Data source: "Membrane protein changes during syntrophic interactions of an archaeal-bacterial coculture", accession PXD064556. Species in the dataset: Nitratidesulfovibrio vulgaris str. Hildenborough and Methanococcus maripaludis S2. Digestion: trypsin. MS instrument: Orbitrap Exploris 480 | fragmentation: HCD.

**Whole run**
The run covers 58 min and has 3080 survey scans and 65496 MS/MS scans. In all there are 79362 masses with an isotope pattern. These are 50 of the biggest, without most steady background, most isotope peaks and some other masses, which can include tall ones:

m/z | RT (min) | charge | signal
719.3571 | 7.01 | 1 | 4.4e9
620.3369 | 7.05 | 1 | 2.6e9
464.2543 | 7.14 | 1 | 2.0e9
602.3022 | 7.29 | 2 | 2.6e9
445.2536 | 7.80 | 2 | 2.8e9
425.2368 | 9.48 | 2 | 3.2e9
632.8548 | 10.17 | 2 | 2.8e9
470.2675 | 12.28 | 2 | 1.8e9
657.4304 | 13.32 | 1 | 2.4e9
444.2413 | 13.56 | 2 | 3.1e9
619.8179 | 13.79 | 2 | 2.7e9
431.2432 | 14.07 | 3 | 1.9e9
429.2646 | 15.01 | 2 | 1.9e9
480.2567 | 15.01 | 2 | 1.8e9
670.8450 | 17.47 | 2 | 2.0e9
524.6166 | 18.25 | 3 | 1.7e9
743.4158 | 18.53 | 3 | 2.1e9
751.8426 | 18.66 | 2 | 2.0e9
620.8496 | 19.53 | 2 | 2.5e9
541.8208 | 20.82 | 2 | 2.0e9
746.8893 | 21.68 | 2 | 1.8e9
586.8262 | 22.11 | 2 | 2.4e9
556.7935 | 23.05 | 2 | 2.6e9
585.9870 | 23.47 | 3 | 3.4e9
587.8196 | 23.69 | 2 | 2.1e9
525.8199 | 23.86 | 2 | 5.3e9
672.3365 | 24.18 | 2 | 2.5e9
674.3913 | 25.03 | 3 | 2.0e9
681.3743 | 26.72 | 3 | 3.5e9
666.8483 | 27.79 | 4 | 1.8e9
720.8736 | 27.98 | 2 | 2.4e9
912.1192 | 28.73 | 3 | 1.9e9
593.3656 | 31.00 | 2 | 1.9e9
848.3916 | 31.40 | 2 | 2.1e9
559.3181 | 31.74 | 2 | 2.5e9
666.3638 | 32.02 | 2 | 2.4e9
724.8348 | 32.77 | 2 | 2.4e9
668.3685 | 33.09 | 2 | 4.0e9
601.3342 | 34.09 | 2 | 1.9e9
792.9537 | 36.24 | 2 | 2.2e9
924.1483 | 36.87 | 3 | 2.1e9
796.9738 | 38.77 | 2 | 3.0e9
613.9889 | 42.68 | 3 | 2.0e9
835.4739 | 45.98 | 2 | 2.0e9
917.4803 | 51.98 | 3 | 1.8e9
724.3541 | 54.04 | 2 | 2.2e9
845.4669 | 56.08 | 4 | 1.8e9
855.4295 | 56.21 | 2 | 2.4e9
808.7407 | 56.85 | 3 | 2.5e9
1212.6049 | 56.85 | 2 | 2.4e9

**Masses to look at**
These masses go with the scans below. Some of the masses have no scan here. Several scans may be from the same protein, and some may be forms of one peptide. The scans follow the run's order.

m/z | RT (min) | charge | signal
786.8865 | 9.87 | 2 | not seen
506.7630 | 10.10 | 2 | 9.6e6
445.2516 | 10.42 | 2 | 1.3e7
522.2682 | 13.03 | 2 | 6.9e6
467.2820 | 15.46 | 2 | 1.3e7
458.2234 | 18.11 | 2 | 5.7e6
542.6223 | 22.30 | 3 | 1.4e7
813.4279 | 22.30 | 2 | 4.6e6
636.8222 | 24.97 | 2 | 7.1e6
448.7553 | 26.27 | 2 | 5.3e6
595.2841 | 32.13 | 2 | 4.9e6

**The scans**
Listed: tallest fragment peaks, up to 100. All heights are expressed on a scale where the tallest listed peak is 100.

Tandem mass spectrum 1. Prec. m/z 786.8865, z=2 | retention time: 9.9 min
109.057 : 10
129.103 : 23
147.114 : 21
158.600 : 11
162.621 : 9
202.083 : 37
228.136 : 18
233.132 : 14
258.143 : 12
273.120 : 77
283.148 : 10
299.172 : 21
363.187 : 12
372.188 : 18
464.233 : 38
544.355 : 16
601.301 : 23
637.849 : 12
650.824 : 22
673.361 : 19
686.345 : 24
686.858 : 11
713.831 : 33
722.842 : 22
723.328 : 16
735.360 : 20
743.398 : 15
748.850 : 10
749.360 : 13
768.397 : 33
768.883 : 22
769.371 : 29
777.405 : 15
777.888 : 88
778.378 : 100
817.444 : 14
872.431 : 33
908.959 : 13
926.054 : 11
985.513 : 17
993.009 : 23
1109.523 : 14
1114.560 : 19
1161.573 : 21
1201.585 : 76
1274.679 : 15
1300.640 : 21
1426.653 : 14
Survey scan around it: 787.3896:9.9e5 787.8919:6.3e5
ID: SNAVSELHRDTSEK
Posterior probability: 0.99
Peak identities:
147.114: y1
363.187: y3
464.233: y4
735.360: y6
872.431: y7
985.513: y8
1114.560: y9
1201.585: y10
601.301: y10^2+
1300.640: y11
650.824: y11^2+
686.345: y12^2+
202.083: b2
273.120: b3
372.188: b4
1109.523: b10
1426.653: b13
713.831: b13^2+
129.103: y1-H2O
258.143: y2-H2O
777.888: prec-H2O^2+
778.378: prec-NH3^2+

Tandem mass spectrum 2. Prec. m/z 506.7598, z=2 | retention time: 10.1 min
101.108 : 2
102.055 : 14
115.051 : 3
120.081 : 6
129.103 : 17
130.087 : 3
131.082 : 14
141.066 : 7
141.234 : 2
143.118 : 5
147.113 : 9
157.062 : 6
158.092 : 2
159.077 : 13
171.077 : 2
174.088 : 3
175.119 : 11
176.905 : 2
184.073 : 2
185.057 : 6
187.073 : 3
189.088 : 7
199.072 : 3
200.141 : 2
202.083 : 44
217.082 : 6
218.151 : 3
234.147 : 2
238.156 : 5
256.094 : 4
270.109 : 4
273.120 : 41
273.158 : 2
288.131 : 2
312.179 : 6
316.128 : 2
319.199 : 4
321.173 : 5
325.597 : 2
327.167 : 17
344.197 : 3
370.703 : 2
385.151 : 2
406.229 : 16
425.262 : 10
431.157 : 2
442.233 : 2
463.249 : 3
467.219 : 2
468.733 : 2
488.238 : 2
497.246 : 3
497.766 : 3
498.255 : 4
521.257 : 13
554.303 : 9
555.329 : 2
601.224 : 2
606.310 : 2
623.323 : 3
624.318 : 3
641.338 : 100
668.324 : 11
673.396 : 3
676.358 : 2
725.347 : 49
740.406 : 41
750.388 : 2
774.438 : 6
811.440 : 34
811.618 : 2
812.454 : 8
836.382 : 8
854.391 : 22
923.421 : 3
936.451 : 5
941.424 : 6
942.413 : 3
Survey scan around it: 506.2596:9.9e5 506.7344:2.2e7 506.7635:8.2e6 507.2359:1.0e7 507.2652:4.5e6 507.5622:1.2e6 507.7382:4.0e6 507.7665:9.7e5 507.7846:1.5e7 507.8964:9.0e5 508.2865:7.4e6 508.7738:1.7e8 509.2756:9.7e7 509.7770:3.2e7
Relative to scan 1, the neutral mass is about 560.25 Da lighter. Shared peaks include that scan's b2 and b3. Shifted by that mass, divided by the ion's charge: that scan's y7 to 312.179 (y2 here), y8 to 425.262 (y3 here), y9 to 554.303 (y4 here), y10 to 641.338 (y5 here), y10^2+ to 321.173 (y5^2+ here).
ID: SNAVSELHR
Posterior probability: 0.90
Peak identities:
175.119: y1
312.179: y2
425.262: y3
554.303: y4
641.338: y5
321.173: y5^2+
740.406: y6
370.703: y6^2+
811.440: y7
406.229: y7^2+
463.249: y8^2+
202.083: b2
273.120: b3
158.092: y1-NH3
623.323: y5-H2O
184.073: b2-H2O
185.057: b2-NH3
256.094: b3-NH3
174.088: a2
498.255: prec-NH3^2+
189.088: internal-SE-CO
199.072: internal-SE-H2O
217.082: internal-SE
102.055: imm(E)
Another precursor seems to contribute: ASEGFDSTAK, 2+, precursor 506.73. Ions: y1 147.113, b2 159.077, y2 218.151, y3 319.199, y5 521.257, y6 668.324, y7 725.347, y8 854.391, y9 941.424

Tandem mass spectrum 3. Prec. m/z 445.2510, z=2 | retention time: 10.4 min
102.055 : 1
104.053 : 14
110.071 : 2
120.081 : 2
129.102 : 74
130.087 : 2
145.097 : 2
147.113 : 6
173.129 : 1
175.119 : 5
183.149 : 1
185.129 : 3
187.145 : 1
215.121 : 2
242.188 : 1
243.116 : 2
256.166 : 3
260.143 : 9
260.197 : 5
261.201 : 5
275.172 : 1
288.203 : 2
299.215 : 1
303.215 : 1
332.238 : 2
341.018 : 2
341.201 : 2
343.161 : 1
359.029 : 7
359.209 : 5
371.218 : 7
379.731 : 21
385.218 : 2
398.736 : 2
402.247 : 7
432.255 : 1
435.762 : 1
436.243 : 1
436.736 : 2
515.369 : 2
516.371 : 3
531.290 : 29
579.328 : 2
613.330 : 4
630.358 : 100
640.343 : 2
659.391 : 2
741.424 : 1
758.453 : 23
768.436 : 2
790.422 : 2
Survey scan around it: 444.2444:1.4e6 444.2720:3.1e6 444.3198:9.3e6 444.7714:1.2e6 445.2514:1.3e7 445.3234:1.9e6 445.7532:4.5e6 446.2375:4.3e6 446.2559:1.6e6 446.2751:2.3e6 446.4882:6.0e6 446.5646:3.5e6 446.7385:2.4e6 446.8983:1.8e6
ID: MKVENIR
Posterior probability: 0.99
Peak identities:
175.119: y1
288.203: y2
402.247: y3
531.290: y4
630.358: y5
758.453: y6
379.731: y6^2+
260.143: b2
359.209: b3
385.218: y3-NH3
613.330: y5-NH3
741.424: y6-NH3
371.218: y6-NH3^2+
243.116: b2-NH3
341.201: b3-H2O
436.243: prec-H2O^2+
436.736: prec-NH3^2+
343.161: internal-VEN
102.055: imm(E)
104.053: imm(M)

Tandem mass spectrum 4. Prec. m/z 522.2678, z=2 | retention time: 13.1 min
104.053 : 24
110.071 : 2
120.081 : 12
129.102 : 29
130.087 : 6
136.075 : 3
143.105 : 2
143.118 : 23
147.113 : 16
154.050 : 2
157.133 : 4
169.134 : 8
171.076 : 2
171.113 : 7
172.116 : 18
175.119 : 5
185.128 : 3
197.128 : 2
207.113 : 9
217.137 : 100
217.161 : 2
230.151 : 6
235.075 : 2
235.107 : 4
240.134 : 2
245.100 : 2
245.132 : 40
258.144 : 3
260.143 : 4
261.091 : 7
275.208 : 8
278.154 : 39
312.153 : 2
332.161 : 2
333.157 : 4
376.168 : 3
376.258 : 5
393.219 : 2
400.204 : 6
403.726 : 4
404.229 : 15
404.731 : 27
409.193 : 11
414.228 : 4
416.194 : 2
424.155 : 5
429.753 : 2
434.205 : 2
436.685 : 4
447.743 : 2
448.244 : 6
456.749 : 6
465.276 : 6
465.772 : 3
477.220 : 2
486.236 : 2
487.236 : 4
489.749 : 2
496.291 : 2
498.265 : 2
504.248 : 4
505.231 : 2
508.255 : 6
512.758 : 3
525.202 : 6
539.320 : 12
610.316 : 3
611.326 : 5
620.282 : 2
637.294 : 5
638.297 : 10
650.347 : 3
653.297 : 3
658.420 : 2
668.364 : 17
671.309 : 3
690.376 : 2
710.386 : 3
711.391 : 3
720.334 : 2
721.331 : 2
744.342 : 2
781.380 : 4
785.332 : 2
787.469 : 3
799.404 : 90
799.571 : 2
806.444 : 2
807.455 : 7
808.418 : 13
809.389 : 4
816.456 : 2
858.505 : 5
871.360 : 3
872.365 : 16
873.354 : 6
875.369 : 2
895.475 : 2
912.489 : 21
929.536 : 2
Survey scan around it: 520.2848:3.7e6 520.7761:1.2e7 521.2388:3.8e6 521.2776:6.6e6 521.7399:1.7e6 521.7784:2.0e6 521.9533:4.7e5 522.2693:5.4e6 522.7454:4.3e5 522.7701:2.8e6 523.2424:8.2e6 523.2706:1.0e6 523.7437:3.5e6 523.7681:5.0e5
ID: MIMEYTKK
Posterior probability: 0.99
Peak identities:
147.113: y1
275.208: y2
376.258: y3
539.320: y4
668.364: y5
799.404: y6
400.204: y6^2+
912.489: y7
456.749: y7^2+
245.132: b2
129.102: y1-H2O
130.087: y1-NH3
650.347: y5-H2O
447.743: y7-H2O^2+
217.137: a2
230.151: internal-TK
261.091: internal-ME
424.155: internal-MEY
525.202: internal-MEYT
104.053: imm(M)
136.075: imm(Y)

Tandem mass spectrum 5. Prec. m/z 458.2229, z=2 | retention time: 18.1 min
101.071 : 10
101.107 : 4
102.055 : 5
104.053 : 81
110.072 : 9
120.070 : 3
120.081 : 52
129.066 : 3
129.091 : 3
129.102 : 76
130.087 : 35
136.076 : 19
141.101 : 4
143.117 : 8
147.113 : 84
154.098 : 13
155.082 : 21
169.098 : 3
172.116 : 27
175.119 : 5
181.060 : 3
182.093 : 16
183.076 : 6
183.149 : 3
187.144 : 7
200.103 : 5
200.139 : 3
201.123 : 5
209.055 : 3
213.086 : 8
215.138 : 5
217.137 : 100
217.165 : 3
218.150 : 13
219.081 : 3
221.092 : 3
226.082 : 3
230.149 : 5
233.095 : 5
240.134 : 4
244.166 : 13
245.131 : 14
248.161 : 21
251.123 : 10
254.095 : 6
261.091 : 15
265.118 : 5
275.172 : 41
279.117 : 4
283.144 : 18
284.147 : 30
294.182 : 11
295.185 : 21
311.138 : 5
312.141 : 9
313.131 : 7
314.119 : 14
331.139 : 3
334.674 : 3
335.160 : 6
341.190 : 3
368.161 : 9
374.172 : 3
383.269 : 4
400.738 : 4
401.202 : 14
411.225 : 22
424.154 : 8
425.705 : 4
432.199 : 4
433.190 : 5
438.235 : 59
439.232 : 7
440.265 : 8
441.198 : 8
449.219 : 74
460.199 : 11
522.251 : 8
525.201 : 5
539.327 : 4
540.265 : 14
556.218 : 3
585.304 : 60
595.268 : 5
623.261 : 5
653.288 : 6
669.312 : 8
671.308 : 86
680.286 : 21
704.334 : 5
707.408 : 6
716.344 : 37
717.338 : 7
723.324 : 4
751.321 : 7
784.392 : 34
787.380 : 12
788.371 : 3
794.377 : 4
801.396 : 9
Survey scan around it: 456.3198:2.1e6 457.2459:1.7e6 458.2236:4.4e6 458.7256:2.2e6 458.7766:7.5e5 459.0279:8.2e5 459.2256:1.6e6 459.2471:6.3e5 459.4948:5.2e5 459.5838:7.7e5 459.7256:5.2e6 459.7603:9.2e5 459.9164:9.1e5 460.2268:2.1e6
Relative to scan 4, the neutral mass is about 128.09 Da lighter. Shared peaks include scan 4's b2 and y1. Moved by the same mass: scan 4's y3 to 248.161 (y2 here), y4 to 411.225 (y3 here), y5 to 540.265 (y4 here), y6 to 671.308 (y5 here), y7 to 784.392 (y6 here).
ID: MIMEYTK
Posterior probability: 0.98
Peak identities:
147.113: y1
248.161: y2
411.225: y3
540.265: y4
671.308: y5
784.392: y6
245.131: b2
129.102: y1-H2O
130.087: y1-NH3
230.149: y2-H2O
522.251: y4-H2O
751.321: b6-H2O
217.137: a2
449.219: prec-H2O^2+
233.095: internal-ME-CO
261.091: internal-ME
265.118: internal-YT
374.172: internal-IME
424.154: internal-MEY
525.201: internal-MEYT
101.107: imm(K)
102.055: imm(E)
104.053: imm(M)
136.076: imm(Y)

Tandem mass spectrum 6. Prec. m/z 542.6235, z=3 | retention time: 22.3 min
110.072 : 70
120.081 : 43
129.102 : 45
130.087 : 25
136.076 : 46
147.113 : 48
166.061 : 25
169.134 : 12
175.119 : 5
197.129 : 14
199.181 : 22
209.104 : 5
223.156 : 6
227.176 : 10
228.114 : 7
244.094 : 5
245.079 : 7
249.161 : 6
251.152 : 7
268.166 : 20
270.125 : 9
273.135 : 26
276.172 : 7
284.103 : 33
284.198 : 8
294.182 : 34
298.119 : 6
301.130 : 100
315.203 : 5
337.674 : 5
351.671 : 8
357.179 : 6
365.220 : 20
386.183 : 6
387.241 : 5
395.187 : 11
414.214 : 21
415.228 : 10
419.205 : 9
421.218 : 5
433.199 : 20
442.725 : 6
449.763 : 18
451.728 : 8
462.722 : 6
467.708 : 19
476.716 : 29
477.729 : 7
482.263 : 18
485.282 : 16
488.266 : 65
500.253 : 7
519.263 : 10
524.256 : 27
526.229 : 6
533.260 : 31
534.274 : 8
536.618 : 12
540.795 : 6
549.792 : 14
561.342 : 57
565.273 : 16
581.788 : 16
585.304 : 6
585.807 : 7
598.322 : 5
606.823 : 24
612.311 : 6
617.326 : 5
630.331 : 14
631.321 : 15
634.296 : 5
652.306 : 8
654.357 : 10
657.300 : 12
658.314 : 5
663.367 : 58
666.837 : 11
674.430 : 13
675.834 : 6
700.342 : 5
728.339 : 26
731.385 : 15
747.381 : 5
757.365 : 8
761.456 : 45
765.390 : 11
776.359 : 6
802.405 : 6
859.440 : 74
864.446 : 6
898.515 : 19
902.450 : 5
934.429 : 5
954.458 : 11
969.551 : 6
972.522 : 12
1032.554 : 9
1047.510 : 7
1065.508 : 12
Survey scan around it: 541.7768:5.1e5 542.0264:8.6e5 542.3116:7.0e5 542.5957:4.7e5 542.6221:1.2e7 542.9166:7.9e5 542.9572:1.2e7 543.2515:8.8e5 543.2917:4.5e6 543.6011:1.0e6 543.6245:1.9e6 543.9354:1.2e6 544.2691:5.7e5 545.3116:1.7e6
ID: YHINEAHSLPVAFK
Posterior probability: 0.99
Peak identities:
147.113: y1
294.182: y2
365.220: y3
561.342: y5
674.430: y6
761.456: y7
898.515: y8
449.763: y8^2+
969.551: y9
485.282: y9^2+
606.823: y11^2+
663.367: y12^2+
488.266: y13^3+
301.130: b2
414.214: b3
657.300: b5
728.339: b6
433.199: b7^2+
476.716: b8^2+
1065.508: b9
533.260: b9^2+
581.788: b10^2+
631.321: b11^2+
666.837: b12^2+
129.102: y1-H2O
130.087: y1-NH3
276.172: y2-H2O
540.795: y10-H2O^2+
654.357: y12-H2O^2+
934.429: b8-H2O
467.708: b8-H2O^2+
1047.510: b9-H2O
524.256: b9-H2O^2+
273.135: a2
700.342: a6
536.618: prec-H2O^3+
169.134: internal-PV-CO
197.129: internal-PV
209.104: internal-AH
223.156: internal-HI-CO
244.094: internal-NE
251.152: internal-HI
268.166: internal-PVA
357.179: internal-INE
110.072: imm(H)
120.081: imm(F)
136.076: imm(Y)

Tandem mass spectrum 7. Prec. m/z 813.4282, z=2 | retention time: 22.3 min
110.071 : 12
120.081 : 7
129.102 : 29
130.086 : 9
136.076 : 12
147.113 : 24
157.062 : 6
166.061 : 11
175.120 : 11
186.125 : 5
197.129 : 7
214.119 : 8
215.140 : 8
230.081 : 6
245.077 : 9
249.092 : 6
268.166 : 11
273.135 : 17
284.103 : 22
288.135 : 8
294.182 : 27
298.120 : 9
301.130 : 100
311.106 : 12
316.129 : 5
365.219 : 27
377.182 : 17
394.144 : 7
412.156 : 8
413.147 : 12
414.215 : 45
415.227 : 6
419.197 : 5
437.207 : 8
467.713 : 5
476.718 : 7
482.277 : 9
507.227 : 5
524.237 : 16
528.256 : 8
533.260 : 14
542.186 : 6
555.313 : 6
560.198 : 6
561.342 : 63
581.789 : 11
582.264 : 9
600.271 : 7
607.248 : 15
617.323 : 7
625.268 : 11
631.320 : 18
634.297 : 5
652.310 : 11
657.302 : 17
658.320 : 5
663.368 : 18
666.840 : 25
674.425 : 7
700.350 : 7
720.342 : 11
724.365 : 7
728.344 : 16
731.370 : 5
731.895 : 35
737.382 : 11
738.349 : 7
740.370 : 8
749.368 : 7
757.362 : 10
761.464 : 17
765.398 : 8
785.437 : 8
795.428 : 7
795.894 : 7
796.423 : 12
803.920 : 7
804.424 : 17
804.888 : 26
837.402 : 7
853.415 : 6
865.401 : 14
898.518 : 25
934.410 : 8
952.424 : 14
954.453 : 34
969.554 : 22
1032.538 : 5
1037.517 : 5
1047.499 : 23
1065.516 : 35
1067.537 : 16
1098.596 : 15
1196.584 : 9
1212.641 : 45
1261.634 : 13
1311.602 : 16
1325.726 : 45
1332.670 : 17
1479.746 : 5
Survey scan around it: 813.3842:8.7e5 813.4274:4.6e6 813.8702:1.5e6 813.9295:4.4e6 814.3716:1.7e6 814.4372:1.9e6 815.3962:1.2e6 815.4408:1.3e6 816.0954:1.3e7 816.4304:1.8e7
Same neutral mass as scan 6, in a different charge state and at about the same time. Shared peaks include scan 6's y2, y3, y5, y6, y7, y8, y9 and y12^2+.
ID: YHINEAHSLPVAFK
Posterior probability: 0.99
Peak identities:
147.113: y1
294.182: y2
365.219: y3
561.342: y5
674.425: y6
761.464: y7
898.518: y8
969.554: y9
1098.596: y10
1212.641: y11
1325.726: y12
663.368: y12^2+
731.895: y13^2+
301.130: b2
414.215: b3
528.256: b4
657.302: b5
728.344: b6
865.401: b7
952.424: b8
476.718: b8^2+
1065.516: b9
533.260: b9^2+
581.789: b10^2+
1261.634: b11
631.320: b11^2+
1332.670: b12
666.840: b12^2+
1479.746: b13
740.370: b13^2+
129.102: y1-H2O
130.086: y1-NH3
934.410: b8-H2O
467.713: b8-H2O^2+
1047.499: b9-H2O
658.320: b12-NH3^2+
731.370: b13-H2O^2+
273.135: a2
837.402: a7
1037.517: a9
804.424: prec-H2O^2+
197.129: internal-PV
268.166: internal-PVA
110.071: imm(H)
120.081: imm(F)
136.076: imm(Y)

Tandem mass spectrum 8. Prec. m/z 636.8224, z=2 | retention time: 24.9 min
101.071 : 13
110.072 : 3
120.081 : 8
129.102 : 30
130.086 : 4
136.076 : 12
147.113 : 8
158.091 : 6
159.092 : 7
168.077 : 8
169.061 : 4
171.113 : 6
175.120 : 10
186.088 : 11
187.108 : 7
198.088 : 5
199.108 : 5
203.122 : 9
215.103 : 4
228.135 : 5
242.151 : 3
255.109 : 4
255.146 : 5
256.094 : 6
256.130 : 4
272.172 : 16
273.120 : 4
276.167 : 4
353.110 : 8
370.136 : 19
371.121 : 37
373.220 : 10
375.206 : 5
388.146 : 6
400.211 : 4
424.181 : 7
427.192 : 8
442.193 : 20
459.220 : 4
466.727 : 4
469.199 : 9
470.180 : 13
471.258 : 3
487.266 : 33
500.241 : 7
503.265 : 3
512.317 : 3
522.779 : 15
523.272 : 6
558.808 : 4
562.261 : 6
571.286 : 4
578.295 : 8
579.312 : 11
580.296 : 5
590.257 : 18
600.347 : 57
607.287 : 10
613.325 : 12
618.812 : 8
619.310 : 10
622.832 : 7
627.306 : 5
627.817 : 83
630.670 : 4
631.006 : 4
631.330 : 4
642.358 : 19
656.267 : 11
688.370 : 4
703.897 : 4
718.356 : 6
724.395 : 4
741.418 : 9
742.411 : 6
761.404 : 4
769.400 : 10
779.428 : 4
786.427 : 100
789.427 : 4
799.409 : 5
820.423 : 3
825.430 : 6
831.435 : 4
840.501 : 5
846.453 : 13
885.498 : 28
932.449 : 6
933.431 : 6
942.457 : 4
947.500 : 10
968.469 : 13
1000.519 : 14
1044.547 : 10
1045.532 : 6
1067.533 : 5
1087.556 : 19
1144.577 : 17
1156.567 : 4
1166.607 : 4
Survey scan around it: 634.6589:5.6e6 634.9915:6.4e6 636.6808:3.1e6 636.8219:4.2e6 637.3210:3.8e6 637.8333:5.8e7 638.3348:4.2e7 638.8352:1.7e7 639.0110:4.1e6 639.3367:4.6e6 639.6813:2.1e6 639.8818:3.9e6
ID: QGSDVWLNTPR
Posterior probability: 0.99
Peak identities:
175.120: y1
272.172: y2
373.220: y3
487.266: y4
600.347: y5
786.427: y6
885.498: y7
1000.519: y8
1087.556: y9
1144.577: y10
186.088: b2
273.120: b3
388.146: b4
255.146: y2-NH3
769.400: y6-NH3
168.077: b2-H2O
169.061: b2-NH3
255.109: b3-H2O
256.094: b3-NH3
370.136: b4-H2O
371.121: b4-NH3
656.267: b6-NH3
101.071: a1
158.091: a2
627.817: prec-H2O^2+
171.113: internal-TP-CO
187.108: internal-DV-CO
199.108: internal-TP
215.103: internal-DV
228.135: internal-LN
159.092: imm(W)
Another precursor seems to contribute: LREIPDEDVVKIMGHR, 3+, precursor 636.35. Ions: y4 500.241, b4 512.317, y5 613.325, b6 724.395, y6 741.418, b8 968.469, b9 1067.533, b10 1166.607

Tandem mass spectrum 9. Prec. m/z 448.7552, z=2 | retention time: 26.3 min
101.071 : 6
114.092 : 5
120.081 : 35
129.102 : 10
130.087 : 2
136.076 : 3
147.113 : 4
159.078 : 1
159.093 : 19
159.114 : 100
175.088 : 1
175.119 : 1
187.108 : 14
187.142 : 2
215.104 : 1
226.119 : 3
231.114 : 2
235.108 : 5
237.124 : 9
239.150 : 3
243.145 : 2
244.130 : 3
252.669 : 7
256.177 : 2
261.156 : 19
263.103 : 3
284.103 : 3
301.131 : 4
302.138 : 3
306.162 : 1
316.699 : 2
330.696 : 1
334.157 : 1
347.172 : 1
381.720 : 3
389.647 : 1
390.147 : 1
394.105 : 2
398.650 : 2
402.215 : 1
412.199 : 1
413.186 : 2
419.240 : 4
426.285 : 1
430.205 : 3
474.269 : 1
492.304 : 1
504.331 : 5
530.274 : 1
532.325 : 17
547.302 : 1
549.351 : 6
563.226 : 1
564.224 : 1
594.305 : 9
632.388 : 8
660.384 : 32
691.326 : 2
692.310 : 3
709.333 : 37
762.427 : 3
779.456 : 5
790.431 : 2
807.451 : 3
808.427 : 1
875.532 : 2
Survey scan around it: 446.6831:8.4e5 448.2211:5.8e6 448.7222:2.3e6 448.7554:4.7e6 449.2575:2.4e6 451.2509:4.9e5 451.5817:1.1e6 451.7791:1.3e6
ID: no peptide assigned

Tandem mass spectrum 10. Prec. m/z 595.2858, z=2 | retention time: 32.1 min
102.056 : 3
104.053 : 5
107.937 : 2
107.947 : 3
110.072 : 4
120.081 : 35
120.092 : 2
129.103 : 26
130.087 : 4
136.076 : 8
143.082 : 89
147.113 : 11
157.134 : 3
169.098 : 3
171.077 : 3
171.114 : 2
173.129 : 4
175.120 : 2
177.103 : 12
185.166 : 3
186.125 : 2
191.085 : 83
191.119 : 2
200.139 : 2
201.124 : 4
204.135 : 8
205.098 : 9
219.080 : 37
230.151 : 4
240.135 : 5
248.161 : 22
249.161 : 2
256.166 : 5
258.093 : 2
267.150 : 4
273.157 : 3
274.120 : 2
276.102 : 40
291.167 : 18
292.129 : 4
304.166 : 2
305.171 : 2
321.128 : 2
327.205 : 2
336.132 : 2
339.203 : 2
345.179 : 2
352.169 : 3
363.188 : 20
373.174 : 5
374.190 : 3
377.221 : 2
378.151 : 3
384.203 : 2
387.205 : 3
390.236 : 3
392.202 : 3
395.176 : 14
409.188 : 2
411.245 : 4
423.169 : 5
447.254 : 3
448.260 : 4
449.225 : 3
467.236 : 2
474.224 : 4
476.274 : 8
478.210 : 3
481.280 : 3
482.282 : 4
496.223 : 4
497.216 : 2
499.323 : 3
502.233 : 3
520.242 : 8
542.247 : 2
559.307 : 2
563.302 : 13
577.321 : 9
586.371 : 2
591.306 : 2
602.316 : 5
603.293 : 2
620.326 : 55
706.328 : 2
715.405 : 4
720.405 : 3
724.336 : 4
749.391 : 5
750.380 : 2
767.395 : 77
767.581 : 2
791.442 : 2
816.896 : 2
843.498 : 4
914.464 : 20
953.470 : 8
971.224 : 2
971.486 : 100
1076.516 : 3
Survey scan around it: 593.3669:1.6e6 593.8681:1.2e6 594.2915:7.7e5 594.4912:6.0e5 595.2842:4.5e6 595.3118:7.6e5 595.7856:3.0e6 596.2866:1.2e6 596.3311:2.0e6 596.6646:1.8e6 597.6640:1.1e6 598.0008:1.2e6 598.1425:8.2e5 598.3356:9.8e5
ID: SMGFFGSIDTK
Posterior probability: 0.99
Peak identities:
147.113: y1
248.161: y2
363.188: y3
476.274: y4
563.302: y5
620.326: y6
767.395: y7
384.203: y7^2+
914.464: y8
971.486: y9
219.080: b2
276.102: b3
423.169: b4
129.103: y1-H2O
130.087: y1-NH3
230.151: y2-H2O
345.179: y3-H2O
602.316: y6-H2O
749.391: y7-H2O
449.225: y8-NH3^2+
953.470: y9-H2O
258.093: b3-H2O
191.085: a2
395.176: a4
173.129: internal-SI-CO
177.103: internal-GF-CO
201.124: internal-SI
205.098: internal-GF
274.120: internal-FGS-H2O
292.129: internal-FGS
352.169: internal-GFF
373.174: internal-GSID
409.188: internal-GFFG
104.053: imm(M)
120.081: imm(F)

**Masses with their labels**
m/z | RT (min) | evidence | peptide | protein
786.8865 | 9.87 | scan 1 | SNAVSELHRDTSEK | glgP
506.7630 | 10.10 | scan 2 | SNAVSELHR | glgP
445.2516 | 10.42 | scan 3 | MKVENIR | glgP
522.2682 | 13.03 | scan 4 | MIMEYTKK | glgP
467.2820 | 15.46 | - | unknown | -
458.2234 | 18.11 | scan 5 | MIMEYTK | glgP
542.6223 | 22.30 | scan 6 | YHINEAHSLPVAFK | glgP
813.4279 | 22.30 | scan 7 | YHINEAHSLPVAFK | glgP
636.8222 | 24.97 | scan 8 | QGSDVWLNTPR | glgP
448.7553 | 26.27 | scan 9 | unknown | -
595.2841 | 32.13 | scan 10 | SMGFFGSIDTK | glgP

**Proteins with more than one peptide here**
- Scans 1, 2, 3, 4, 5, 6, 7, 8 and 10: 8 peptides of Glycogen phosphorylase (glgP, Q6LXX5). These scans cover residues 64-70, 162-175, 211-221, 244-257, 406-416 and 509-516 of its 520 residues.